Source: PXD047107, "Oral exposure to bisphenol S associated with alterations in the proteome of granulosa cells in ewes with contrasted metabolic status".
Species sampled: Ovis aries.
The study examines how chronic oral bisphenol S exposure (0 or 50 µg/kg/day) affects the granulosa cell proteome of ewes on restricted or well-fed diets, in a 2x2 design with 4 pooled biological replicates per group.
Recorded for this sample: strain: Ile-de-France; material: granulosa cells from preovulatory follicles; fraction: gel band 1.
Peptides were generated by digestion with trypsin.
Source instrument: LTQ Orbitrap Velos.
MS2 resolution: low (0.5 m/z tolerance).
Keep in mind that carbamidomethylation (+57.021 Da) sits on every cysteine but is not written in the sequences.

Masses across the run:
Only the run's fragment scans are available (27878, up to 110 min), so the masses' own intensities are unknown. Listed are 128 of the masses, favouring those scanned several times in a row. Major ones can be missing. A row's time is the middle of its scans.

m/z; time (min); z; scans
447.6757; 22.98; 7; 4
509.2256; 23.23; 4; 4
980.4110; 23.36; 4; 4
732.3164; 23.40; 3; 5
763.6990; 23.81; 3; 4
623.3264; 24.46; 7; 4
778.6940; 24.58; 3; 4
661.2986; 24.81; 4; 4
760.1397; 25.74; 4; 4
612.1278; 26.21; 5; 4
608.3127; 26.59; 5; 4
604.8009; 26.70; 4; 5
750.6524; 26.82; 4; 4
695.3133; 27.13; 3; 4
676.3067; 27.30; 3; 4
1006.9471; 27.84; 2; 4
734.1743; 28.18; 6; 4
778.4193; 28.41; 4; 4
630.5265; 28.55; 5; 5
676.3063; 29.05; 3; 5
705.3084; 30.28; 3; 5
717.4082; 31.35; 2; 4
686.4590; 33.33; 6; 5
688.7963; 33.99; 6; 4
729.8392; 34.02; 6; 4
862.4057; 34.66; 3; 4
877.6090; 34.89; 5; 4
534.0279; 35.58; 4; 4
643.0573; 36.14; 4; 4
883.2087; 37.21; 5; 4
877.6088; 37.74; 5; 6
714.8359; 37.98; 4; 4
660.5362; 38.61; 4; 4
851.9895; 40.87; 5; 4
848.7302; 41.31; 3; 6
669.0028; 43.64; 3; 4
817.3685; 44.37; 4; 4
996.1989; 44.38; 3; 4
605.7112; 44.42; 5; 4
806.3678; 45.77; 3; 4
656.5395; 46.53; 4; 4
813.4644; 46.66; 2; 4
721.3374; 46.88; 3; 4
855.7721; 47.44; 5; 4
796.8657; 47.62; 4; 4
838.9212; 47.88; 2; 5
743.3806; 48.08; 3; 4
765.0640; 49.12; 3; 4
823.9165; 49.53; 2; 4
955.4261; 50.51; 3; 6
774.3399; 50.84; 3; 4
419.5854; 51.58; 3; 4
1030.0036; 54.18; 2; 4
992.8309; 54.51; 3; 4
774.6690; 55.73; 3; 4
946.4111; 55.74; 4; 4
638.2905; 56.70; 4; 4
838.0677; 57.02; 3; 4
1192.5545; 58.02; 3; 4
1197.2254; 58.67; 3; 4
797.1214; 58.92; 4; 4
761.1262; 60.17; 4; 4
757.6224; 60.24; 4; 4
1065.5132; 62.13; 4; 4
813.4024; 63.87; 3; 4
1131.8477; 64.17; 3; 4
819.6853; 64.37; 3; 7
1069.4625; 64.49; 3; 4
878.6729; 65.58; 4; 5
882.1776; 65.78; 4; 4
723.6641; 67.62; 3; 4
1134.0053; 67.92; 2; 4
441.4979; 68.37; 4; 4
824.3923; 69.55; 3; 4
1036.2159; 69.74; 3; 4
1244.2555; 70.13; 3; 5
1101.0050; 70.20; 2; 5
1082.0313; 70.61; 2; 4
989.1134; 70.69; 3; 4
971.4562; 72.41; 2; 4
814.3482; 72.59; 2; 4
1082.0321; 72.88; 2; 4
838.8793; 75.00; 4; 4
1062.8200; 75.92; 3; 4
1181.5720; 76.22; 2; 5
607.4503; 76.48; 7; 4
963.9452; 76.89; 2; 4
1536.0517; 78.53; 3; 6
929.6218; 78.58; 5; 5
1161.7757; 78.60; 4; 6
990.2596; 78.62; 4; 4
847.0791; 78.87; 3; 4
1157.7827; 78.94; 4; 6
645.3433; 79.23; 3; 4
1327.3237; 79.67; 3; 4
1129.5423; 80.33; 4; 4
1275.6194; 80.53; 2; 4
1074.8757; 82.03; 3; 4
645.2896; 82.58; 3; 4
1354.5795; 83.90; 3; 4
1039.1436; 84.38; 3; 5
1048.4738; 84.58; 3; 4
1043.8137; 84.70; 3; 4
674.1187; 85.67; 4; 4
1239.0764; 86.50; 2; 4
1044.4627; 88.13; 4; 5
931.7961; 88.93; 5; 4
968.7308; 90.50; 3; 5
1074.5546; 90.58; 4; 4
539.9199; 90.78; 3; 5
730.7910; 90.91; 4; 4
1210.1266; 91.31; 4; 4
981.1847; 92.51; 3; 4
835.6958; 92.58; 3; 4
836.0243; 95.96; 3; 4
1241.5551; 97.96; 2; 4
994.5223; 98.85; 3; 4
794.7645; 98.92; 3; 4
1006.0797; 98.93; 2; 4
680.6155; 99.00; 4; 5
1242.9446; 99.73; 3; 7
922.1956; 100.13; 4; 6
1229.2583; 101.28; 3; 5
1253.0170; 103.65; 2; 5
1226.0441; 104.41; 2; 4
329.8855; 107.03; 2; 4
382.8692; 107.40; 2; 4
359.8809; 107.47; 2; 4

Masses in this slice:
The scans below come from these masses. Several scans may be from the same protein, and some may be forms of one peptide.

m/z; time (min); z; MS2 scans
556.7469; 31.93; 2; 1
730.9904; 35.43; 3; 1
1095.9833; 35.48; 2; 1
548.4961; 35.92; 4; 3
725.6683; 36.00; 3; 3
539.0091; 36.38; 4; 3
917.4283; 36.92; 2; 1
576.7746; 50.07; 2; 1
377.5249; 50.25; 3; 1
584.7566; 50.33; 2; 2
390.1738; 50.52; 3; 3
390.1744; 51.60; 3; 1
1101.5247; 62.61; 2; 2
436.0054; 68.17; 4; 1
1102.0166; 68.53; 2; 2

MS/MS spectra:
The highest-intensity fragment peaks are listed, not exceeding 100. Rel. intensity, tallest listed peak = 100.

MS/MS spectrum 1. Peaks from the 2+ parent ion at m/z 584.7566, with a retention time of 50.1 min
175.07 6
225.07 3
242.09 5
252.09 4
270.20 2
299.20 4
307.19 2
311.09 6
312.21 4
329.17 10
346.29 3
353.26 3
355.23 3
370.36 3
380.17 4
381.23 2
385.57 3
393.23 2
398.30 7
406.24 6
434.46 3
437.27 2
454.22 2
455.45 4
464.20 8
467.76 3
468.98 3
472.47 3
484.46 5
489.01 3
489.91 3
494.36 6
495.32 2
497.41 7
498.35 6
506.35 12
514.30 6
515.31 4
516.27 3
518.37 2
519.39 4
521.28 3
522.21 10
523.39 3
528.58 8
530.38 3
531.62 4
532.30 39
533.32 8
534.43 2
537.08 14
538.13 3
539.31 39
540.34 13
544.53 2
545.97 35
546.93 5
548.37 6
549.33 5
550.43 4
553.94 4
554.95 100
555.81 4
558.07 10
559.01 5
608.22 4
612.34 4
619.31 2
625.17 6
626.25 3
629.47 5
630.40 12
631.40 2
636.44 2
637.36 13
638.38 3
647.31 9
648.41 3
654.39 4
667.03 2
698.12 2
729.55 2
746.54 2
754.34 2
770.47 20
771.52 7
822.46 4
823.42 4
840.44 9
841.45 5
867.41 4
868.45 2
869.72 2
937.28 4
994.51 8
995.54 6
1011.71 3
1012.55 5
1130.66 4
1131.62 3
Annotated peaks: y1 at 175.07; y3 at 346.29; y4 at 532.30; y5 at 647.31; b2 at 242.09; b3 at 355.23; b4 at 522.21; b5 at 637.36; b8 at 994.51; y3-NH3 at 329.17; b2-NH3 at 225.07; b5-H2O at 619.31; b4 M+1 at 523.39; y4 M+1 at 533.32; b5 M+1 at 638.38; y5 M+1 at 648.41; b8 M+1 at 995.54
Proposed peptide: IQLEDWNGR and a calcium ion in place of two protons (+37.947 Da), position not fixed by the fragments
Confidence: highly likely, 90%
Alternatives: none found

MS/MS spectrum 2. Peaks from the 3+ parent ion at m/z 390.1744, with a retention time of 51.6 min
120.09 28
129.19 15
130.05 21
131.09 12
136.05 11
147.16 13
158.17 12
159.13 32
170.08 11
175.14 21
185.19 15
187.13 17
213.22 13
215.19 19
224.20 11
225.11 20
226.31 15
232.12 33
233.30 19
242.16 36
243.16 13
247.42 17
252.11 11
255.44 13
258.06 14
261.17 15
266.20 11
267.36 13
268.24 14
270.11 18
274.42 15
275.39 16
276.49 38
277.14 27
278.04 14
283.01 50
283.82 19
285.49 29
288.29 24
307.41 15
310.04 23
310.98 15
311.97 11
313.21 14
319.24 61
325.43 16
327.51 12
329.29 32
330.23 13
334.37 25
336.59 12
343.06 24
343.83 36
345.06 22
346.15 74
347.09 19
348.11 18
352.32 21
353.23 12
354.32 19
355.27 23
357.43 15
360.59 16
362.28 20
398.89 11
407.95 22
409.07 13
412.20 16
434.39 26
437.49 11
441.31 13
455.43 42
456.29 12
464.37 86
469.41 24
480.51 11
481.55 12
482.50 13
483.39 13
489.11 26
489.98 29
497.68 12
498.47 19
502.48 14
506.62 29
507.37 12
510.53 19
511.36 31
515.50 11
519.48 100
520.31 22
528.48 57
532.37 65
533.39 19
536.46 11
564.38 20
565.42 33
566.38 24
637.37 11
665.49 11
Same neutral mass as scan 1, in a different charge state, but 2 min later. A modification may sit on another residue here, which would move the fragments between the two sites. Shared peaks include scan 1's b2, b3, y1, y3 and y4.
Annotated peaks: y1 at 175.14; y2 at 232.12; y3 at 346.15; y4 at 532.37; y7++ at 464.37; y8++ at 528.48; b2 at 242.16; b3 at 355.27; b5++ at 319.24; b7++ at 469.41; Imm-W at 159.13; y4 M+1 at 533.39
Proposed peptide: IQLEDWNGR with a calcium ion in place of two protons (+37.947 Da) (unlocalised)
Confidence: highly likely, 90%
Alternatives: none found

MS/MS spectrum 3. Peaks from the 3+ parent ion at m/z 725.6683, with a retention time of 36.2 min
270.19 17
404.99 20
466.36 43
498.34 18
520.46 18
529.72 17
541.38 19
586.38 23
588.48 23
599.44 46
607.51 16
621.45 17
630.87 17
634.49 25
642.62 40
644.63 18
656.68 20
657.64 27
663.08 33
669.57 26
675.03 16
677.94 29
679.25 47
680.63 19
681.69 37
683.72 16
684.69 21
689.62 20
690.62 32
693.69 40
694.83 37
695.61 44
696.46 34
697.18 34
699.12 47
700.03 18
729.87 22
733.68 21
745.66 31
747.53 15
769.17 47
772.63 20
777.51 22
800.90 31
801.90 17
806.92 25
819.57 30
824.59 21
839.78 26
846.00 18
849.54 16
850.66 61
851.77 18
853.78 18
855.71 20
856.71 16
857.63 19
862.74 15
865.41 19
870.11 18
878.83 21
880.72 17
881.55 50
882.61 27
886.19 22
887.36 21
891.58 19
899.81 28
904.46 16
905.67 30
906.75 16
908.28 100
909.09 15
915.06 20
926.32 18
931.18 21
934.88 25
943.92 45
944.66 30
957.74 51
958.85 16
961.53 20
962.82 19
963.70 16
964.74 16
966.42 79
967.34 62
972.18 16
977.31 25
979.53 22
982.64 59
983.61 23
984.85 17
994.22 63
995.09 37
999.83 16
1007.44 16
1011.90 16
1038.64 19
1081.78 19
Annotated peaks: y3 at 466.36; y5 at 695.61; y6 at 824.59; y7 at 881.55; y8 at 982.64; y9 at 1081.78; y9++ at 541.38; y11++ at 679.25; y14++ at 839.78; y15++ at 908.28; y16++ at 943.92; y17++ at 994.22; b5 at 498.34; b8 at 819.57; b9 at 966.42; b16++ at 855.71; y7 M+1 at 882.61; b9 M+1 at 967.34; y8 M+1 at 983.61
Proposed peptide: TSTADYASFKVTGENDKYR, carrying a sodium ion in place of a proton (+21.982 Da) at an undetermined site
Confidence: highly likely, 90%
Alternatives: none found

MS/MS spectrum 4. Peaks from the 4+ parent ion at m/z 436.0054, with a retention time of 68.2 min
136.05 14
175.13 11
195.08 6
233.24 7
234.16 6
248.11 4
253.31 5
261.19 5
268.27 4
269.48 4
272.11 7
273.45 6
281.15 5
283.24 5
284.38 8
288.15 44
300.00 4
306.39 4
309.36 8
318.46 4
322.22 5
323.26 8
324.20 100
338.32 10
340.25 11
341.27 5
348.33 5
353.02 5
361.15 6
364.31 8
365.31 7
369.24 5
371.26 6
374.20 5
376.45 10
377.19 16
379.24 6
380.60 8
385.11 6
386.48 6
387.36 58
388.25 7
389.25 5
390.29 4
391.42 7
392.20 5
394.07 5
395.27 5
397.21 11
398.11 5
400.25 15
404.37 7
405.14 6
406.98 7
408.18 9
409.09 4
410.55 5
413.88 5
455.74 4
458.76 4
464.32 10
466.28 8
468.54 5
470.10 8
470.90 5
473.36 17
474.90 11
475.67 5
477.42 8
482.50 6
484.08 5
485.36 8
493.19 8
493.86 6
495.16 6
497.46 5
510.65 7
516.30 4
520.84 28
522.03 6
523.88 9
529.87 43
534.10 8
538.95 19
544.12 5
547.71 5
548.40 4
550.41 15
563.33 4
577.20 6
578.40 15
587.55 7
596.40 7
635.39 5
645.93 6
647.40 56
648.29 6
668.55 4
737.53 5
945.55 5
Annotated peaks: y1 at 175.13; y2 at 288.15; y3 at 387.36; y4 at 550.41; y5 at 647.40; y5++ at 324.20; y8++ at 474.90; b3 at 364.31; b4 at 477.42; b7++ at 397.21; b11++ at 596.40; y9-H2O++ at 529.87; y9++ or b10-H2O++ at 538.95; Imm-Y at 136.05; y5 M+1 at 648.29
Proposed peptide: IHLISTQSTIPYVLR
Confidence: almost certain, 99%
Alternatives: none found

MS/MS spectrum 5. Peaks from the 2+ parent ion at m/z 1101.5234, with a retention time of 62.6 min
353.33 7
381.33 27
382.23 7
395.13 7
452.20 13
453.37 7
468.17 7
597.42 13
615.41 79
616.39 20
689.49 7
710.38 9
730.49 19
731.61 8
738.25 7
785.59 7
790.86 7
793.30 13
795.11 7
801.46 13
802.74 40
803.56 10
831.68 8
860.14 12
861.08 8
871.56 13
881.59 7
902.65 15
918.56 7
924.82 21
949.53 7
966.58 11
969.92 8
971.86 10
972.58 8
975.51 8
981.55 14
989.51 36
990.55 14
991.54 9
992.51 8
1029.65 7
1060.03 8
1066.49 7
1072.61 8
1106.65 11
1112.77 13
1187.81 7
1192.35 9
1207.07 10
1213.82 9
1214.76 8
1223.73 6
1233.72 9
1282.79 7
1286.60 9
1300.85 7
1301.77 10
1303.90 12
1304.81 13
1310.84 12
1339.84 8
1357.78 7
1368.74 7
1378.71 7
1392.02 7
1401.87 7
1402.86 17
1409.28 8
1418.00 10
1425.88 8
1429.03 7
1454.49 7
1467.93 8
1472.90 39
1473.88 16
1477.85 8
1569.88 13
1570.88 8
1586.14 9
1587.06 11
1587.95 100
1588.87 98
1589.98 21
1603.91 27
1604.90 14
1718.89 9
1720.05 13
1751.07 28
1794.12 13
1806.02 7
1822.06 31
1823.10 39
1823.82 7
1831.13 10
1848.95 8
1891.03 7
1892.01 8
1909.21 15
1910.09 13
Annotated peaks: y3 at 381.33; y4 at 452.20; y5 at 615.41; y6 at 730.49; y7 at 801.46; y8 at 902.65; y9 at 989.51; y12 at 1303.90; y13 at 1418.00; y14 at 1603.91; y14++ at 802.74; y15 at 1718.89; y15++ at 860.14; y16++ at 924.82; b6 at 785.59; b9 at 1112.77; b10 at 1213.82; b11 at 1300.85; b12 at 1401.87; b13 at 1472.90; b14 at 1587.95; b15 at 1751.07; b16 at 1822.06; b17 at 1909.21; y5-H2O at 597.42; y10-H2O at 1072.61; b7-H2O at 881.59; b11-H2O at 1282.79; b14-H2O at 1569.88; b17-H2O at 1891.03; a7 at 871.56; y3 M+1 at 382.23; y5 M+1 at 616.39; y6 M+1 at 731.61; y9 M+1 at 990.55; b10 M+1 at 1214.76; b13 M+1 at 1473.88; b14 M+1 at 1588.87; y14 M+1 at 1604.90; b16 M+1 at 1823.10; b17 M+1 at 1910.09
Proposed peptide: IQLEDWNGRTSTADYASFK
Confidence: almost certain, 99%
Alternatives: none found

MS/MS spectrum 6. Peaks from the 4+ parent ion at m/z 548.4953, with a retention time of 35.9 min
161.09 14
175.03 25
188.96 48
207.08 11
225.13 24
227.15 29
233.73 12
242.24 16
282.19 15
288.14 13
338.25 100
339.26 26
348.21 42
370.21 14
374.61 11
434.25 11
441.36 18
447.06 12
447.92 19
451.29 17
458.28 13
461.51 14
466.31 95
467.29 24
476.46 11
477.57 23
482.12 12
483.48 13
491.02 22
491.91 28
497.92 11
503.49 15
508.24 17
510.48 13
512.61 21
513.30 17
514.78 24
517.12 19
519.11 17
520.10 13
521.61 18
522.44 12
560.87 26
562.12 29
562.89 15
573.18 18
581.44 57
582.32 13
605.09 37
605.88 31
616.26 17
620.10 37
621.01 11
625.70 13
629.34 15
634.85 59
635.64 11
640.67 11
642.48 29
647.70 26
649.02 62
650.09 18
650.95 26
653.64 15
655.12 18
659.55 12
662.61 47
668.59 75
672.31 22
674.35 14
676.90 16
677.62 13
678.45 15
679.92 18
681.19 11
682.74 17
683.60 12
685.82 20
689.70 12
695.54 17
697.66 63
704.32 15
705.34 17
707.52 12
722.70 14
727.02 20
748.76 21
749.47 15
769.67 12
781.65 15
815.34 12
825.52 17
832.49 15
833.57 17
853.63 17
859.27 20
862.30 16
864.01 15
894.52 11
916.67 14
Annotated peaks: y1 at 175.03; y2 at 338.25; y3 at 466.31; y4 at 581.44; y5++ at 348.21; y16+++ at 634.85; y17+++ at 668.59; y18+++ at 697.66; b2 at 188.96; a2 at 161.09; b9++ or y8++ at 491.91; y3 M+1 at 467.29; y4 M+1 at 582.32
Proposed peptide: TSTADYASFKVTGENDKYR with a calcium ion in place of two protons (+37.947 Da); the site is not settled
Confidence: highly likely, 90%
Alternatives: none found

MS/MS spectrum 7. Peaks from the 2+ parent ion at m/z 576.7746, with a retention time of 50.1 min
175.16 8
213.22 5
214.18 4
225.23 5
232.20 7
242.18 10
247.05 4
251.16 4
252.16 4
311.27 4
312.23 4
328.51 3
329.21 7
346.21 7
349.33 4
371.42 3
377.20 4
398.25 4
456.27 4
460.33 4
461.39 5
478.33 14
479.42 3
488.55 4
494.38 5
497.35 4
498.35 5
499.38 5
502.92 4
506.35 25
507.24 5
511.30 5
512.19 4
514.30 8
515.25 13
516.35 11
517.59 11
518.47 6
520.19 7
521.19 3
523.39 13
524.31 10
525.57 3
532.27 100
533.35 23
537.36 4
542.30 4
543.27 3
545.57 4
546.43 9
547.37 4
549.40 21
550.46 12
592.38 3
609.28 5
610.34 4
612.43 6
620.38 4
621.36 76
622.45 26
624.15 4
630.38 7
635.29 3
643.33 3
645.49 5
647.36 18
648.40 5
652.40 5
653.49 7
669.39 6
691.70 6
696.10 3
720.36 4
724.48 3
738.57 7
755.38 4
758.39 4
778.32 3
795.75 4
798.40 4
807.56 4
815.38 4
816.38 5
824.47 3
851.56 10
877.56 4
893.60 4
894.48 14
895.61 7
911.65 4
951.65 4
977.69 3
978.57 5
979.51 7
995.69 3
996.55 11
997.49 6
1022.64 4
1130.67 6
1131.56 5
Compared with scan 1, the neutral mass is about 15.96 Da lighter. Recurring here: scan 1's b2, y1, y3, y4 and y5. Moved by the same mass: that scan's b4 to 506.35, b5 to 621.36.
Annotated peaks: y1 at 175.16; y2 at 232.20; y3 at 346.21; y4 at 532.27; y5 at 647.36; y6 at 798.40; b2 at 242.18; b4 at 506.35; b5 at 621.36; y3-NH3 at 329.21; y4-H2O at 514.30; y4-NH3 at 515.25; y7-NH3 at 894.48; b2-NH3 at 225.23; a4 at 478.33; b4 M+1 at 507.24; y4 M+1 at 533.35; b5 M+1 at 622.45; y5 M+1 at 648.40; y7-NH3 M+1 at 895.61
Proposed peptide: IQLEDWNGR with a sodium ion in place of a proton (+21.982 Da); the site is not settled
Confidence: highly likely, 90%
Alternatives: none found

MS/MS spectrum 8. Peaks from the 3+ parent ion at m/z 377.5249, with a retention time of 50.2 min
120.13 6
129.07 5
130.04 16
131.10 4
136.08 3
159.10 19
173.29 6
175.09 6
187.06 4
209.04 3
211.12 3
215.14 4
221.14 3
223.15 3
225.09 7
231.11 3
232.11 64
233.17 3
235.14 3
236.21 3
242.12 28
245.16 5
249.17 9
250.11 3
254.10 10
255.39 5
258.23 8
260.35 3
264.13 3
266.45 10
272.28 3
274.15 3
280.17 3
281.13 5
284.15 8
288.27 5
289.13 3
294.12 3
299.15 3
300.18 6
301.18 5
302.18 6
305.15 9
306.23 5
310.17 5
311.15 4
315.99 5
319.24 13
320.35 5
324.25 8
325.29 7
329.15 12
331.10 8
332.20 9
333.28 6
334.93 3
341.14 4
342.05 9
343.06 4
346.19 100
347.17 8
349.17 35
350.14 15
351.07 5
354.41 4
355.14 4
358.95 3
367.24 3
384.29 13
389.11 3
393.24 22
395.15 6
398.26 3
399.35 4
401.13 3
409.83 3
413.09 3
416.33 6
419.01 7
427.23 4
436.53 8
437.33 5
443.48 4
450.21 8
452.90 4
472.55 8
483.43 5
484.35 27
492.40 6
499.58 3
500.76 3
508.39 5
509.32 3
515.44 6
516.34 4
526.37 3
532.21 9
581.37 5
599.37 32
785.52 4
Compared with scan 7, this peptide measures about 21.98 Da lighter. Recurring here: scan 7's b2, y1, y2, y3 and y4. Moved by the same mass: scan 7's b4 to 484.35, b5 to 599.37.
Annotated peaks: y1 at 175.09; y2 at 232.11; y3 at 346.19; y4 at 532.21; y4++ at 266.45; y5++ at 324.25; b2 at 242.12; b3 at 355.14; b4 at 484.35; b5 at 599.37; b6++ at 393.24; y3-NH3 at 329.15; b6-H2O++ at 384.29; Imm-W at 159.10
Proposed peptide: IQLEDWNGR
Confidence: almost certain, 99%
Alternatives: none found

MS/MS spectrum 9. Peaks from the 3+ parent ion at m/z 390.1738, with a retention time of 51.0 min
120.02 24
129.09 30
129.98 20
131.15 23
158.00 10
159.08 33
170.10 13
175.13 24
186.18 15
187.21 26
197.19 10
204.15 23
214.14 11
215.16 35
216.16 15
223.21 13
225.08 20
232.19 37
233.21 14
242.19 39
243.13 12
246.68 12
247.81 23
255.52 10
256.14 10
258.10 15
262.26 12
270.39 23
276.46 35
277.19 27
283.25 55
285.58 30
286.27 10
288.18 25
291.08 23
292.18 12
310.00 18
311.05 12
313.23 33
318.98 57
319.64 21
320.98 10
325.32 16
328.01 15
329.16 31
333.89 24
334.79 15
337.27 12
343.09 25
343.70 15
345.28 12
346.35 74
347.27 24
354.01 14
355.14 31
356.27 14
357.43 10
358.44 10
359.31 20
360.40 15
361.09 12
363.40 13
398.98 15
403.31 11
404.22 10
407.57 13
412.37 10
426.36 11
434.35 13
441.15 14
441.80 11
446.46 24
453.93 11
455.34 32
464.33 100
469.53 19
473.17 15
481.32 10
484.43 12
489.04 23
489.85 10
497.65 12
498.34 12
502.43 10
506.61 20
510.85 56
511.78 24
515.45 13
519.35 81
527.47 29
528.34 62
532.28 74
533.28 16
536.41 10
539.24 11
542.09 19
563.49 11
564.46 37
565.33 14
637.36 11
Same neutral mass as scan 1, in a different charge state. A modification may sit on another residue here, which would move the fragments between the two sites. Recurring here: scan 1's b2, b3, b5, y1, y3 and y4.
Annotated peaks: y1 at 175.13; y2 at 232.19; y3 at 346.35; y4 at 532.28; y7++ at 464.33; y8++ at 528.34; b2 at 242.19; b3 at 355.14; b5 at 637.36; b5++ at 318.98; b6++ at 412.37; b3-H2O at 337.27; Imm-W at 159.08; y4 M+1 at 533.28
Proposed peptide: IQLEDWNGR and a calcium ion in place of two protons (+37.947 Da), position not fixed by the fragments
Confidence: highly likely, 90%
Alternatives: none found

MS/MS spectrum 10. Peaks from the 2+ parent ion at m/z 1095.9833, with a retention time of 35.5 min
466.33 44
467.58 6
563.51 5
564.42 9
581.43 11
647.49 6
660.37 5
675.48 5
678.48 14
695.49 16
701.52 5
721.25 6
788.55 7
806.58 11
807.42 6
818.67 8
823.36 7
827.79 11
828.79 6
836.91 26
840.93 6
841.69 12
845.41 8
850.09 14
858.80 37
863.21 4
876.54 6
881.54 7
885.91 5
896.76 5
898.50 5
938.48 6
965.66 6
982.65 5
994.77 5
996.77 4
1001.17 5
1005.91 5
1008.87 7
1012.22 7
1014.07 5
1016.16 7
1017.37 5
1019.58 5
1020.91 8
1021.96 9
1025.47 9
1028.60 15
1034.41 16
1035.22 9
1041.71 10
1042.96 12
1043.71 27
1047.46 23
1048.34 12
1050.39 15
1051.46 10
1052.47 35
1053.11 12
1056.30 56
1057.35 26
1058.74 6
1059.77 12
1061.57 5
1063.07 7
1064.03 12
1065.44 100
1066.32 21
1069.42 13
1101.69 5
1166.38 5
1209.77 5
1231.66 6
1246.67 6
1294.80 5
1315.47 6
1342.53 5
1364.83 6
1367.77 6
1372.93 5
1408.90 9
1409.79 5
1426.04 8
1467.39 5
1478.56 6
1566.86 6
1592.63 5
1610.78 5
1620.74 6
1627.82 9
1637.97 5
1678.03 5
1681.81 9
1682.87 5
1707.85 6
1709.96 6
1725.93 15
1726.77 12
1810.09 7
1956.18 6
Against scan 3, the neutral mass is about 15.97 Da heavier. Recurring here: scan 3's y3, y5 and y7.
Annotated peaks: y3 at 466.33; y4 at 581.43; y5 at 695.49; y7 at 881.54; y14 at 1678.03; b13 at 1367.77; b15 at 1610.78; b16 at 1725.93; y4-H2O at 563.51; y4-NH3 at 564.42; y5-NH3 at 678.48; b15-H2O at 1592.63; b16-H2O at 1707.85; b16 M+1 at 1726.77
Proposed peptide: TSTADYASFKVTGENDKYR with a calcium ion in place of two protons (+37.947 Da) (unlocalised)
Confidence: highly likely, 90%
Alternatives: none found

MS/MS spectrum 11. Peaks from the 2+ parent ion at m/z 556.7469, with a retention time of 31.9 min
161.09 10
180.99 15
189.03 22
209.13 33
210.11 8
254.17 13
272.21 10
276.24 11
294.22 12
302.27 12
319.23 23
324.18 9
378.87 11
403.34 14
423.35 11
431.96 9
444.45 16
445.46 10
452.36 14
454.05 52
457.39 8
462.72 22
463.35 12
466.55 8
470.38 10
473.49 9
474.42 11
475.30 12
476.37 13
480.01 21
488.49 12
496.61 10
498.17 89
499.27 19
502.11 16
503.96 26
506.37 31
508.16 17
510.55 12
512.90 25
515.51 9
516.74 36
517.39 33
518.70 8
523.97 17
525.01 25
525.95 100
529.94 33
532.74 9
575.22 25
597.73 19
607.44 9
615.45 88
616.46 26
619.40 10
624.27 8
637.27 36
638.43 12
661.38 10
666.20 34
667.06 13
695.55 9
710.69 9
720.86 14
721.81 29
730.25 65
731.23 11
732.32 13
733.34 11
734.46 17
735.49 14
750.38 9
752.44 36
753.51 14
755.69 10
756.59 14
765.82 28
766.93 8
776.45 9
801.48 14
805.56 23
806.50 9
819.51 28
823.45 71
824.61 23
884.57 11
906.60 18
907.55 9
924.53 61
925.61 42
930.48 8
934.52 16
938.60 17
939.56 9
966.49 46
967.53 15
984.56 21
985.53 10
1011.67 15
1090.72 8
Annotated peaks: no assignments
Proposed peptide: no peptide assigned

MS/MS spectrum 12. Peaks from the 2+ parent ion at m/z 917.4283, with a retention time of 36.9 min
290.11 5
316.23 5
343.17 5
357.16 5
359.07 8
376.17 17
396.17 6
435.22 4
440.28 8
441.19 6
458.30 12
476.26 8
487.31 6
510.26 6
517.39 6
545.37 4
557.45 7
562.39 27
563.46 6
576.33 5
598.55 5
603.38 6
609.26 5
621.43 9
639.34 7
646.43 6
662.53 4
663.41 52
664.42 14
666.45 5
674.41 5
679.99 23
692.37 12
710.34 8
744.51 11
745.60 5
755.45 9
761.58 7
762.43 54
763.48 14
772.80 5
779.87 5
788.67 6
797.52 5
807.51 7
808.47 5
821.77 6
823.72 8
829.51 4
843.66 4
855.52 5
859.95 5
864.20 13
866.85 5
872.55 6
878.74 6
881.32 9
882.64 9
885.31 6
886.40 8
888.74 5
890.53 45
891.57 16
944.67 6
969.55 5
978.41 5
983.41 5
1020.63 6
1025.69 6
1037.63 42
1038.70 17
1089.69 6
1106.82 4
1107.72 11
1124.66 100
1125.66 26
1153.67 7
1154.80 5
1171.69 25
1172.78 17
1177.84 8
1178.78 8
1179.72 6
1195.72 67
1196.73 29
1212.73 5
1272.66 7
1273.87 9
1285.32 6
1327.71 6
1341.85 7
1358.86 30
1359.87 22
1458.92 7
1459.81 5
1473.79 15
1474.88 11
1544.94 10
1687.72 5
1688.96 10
Annotated peaks: y3 at 376.17; y5 at 562.39; y6 at 663.41; y7 at 762.43; y8 at 890.53; y9 at 1037.63; y10 at 1124.66; y11 at 1195.72; y11++ at 598.55; y12 at 1358.86; y12++ at 679.99; y13 at 1473.79; y14 at 1544.94; b3 at 290.11; b5 at 476.26; b6 at 639.34; b7 at 710.34; b8 at 797.52; b11 at 1171.69; b12 at 1272.66; b14 at 1458.92; b16 at 1687.72; y4-H2O at 487.31; y5-NH3 at 545.37; y6-NH3 at 646.43; y7-H2O at 744.51; y8-H2O at 872.55; y9-NH3 at 1020.63; y10-NH3 at 1107.72; b4-H2O at 343.17; b5-H2O at 458.30; b6-H2O at 621.43; b7-H2O at 692.37; b11-H2O at 1153.67; y5 M+1 at 563.46; y6 M+1 at 664.42; y7-H2O M+1 at 745.60; y7 M+1 at 763.48; y8 M+1 at 891.57; y9 M+1 at 1038.70; y10 M+1 at 1125.66; b11-H2O M+1 at 1154.80; b11 M+1 at 1172.78; y11 M+1 at 1196.73; y12 M+1 at 1359.87; b14 M+1 at 1459.81; y13 M+1 at 1474.88
Proposed peptide: TSTADYASFKVTGENDK
Confidence: almost certain, 99%
Alternatives: none found

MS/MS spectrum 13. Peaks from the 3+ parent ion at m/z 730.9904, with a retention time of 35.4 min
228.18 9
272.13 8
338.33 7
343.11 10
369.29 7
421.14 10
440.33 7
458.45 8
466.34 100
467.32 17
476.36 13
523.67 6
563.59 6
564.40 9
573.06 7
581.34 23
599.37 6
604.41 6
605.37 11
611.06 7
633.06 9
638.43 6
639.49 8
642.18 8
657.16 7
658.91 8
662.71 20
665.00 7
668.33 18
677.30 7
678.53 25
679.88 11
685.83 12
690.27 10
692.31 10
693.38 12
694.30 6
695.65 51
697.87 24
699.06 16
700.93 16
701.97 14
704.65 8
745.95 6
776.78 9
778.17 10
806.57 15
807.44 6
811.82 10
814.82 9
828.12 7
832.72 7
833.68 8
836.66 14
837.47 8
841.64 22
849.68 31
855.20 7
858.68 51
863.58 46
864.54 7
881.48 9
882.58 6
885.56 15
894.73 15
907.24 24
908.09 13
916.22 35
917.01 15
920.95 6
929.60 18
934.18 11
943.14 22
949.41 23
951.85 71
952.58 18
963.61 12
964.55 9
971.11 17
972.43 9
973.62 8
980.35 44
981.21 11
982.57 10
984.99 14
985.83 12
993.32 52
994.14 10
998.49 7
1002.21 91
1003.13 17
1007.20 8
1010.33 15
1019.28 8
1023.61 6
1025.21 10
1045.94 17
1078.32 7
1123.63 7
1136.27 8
Annotated peaks: no assignments
Proposed peptide: unidentified

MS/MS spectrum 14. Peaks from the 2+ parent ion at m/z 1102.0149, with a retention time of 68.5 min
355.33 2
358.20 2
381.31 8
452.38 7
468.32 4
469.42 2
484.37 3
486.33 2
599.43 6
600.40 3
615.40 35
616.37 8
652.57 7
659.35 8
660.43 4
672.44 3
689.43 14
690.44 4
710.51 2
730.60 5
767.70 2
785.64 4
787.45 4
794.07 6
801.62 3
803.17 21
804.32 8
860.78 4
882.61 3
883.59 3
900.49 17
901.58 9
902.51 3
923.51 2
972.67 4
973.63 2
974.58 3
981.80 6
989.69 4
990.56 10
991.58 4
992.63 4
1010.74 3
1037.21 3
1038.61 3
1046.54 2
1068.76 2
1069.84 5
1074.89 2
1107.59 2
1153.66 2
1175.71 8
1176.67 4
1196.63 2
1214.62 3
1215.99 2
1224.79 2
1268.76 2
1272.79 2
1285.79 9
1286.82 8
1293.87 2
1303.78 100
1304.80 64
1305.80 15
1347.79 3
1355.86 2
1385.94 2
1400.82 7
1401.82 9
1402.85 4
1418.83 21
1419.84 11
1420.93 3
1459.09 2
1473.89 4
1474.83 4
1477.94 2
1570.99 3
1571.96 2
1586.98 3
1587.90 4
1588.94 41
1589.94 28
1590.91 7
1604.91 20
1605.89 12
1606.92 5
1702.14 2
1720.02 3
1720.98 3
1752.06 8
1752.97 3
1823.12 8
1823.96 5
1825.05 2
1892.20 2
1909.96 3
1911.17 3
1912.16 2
Against scan 5, the neutral mass is about 0.98 Da heavier. Shared peaks include scan 5's y3, y4, y5, y6, y7, y9, y12 and y14++.
Annotated peaks: y3 at 381.31; y4 at 452.38; y5 at 615.40; y6 at 730.60; y7 at 801.62; y9 at 989.69; y12 at 1303.78; y13 at 1418.83; y14 at 1604.91; y14++ at 803.17; y15 at 1720.02; b3 at 355.33; b4 at 484.37; b5 at 599.43; b6 at 785.64; b7 at 900.49; b10 at 1214.62; b13 at 1473.89; b14 at 1588.94; b15 at 1752.06; b16 at 1823.12; b17 at 1909.96; y12-H2O at 1285.79; y13-H2O at 1400.82; y13-NH3 at 1401.82; y14-H2O at 1586.98; y14-NH3 at 1587.90; b7-H2O at 882.61; b7-NH3 at 883.59; b10-H2O at 1196.63; b12-NH3 at 1385.94; b14-H2O at 1570.99; b5 M+1 at 600.40; y5 M+1 at 616.37; b7 M+1 at 901.58; y12-H2O M+1 at 1286.82; y12 M+1 at 1304.80; y13 M+1 at 1419.84; b13 M+1 at 1474.83; b14 M+1 at 1589.94; y14 M+1 at 1605.89; y15 M+1 at 1720.98; b15 M+1 at 1752.97; b16 M+1 at 1823.96
Proposed peptide: IQLEDWN(+0.98)GRTSTADYASFK
Confidence: almost certain, 99%
Alternatives: none found

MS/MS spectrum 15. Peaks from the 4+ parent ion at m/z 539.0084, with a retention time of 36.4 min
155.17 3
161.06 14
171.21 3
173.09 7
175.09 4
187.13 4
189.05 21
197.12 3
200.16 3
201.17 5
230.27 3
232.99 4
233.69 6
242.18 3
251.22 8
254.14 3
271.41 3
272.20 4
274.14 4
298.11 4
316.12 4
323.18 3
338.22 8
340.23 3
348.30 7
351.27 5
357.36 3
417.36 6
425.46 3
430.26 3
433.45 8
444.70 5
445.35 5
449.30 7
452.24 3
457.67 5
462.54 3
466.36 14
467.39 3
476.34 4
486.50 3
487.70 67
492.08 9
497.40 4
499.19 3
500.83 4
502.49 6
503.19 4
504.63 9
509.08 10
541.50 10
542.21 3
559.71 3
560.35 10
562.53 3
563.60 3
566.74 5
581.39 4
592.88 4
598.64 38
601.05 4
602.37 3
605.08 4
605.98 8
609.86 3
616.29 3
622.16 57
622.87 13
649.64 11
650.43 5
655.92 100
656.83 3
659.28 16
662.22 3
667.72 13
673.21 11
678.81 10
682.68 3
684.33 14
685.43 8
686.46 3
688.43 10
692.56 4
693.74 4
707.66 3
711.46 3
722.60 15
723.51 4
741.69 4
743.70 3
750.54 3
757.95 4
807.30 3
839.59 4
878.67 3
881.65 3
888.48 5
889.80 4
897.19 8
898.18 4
Against scan 3, the neutral mass is about 21.98 Da lighter. The peaks in common include scan 3's y3, y9++ and y11++.
Annotated peaks: y1 at 175.09; y2 at 338.22; y3 at 466.36; y4 at 581.39; y8++ at 492.08; y9++ at 541.50; y11++ at 678.81; y12++ at 722.60; y14+++ at 560.35; y15+++ at 598.64; y16+++ at 622.16; y17+++ at 655.92; b2 at 189.05; a2 at 161.06; y3 M+1 at 467.39
Proposed peptide: TSTADYASFKVTGENDKYR
Confidence: almost certain, 99%
Alternatives: none found

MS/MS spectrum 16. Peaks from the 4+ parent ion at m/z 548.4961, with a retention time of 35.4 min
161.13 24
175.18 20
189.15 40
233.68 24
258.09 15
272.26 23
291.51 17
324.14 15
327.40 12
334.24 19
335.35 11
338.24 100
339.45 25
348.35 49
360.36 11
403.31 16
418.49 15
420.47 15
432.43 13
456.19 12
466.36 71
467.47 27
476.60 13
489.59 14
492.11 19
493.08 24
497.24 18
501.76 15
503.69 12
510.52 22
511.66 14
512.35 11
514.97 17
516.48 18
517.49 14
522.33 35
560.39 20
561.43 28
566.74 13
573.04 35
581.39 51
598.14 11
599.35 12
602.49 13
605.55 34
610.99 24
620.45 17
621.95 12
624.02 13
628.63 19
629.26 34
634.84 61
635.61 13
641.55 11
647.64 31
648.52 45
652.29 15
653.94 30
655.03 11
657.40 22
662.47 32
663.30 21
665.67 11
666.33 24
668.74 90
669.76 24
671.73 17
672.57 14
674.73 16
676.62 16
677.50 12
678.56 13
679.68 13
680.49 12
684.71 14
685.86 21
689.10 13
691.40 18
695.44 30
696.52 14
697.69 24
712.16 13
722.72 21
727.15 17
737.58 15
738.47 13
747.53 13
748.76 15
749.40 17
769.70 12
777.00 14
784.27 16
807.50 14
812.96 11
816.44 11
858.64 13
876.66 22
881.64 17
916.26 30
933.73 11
Annotated peaks: no assignments
Proposed peptide: unknown

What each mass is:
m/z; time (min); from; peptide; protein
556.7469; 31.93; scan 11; unlabelled; -
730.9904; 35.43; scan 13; unlabelled; -
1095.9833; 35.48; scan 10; TSTADYASFKVTGENDKYR + a calcium ion in place of two protons (+37.947 Da) (site open); FGG
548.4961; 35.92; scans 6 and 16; TSTADYASFKVTGENDKYR with a calcium ion in place of two protons (+37.947 Da) (unlocalised); FGG
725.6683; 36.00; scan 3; TSTADYASFKVTGENDKYR + a sodium ion in place of a proton (+21.982 Da) (site open); FGG
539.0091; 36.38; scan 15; TSTADYASFKVTGENDKYR; FGG
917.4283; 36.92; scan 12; TSTADYASFKVTGENDK; FGG
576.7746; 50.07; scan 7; IQLEDWNGR plus a sodium ion in place of a proton (+21.982 Da), site not determined; FGG
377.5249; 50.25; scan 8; IQLEDWNGR; FGG
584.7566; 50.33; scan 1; IQLEDWNGR, carrying a calcium ion in place of two protons (+37.947 Da) at an undetermined site; FGG
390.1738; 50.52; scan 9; IQLEDWNGR with a calcium ion in place of two protons (+37.947 Da); the site is not settled; FGG
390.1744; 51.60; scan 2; IQLEDWNGR plus a calcium ion in place of two protons (+37.947 Da), site not determined; FGG
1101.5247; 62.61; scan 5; IQLEDWNGRTSTADYASFK; FGG
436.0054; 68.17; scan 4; IHLISTQSTIPYVLR; FGG
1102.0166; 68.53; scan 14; IQLEDWN(+0.98)GRTSTADYASFK; FGG

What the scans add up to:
- Scans 1, 2, 3, 4, 5, 6, 7, 8, 9, 10, 12, 14 and 15: 5 peptides of Fibrinogen gamma chain (FGG, A0AC11BYL8). These scans cover residues 257-299 of its 434 residues.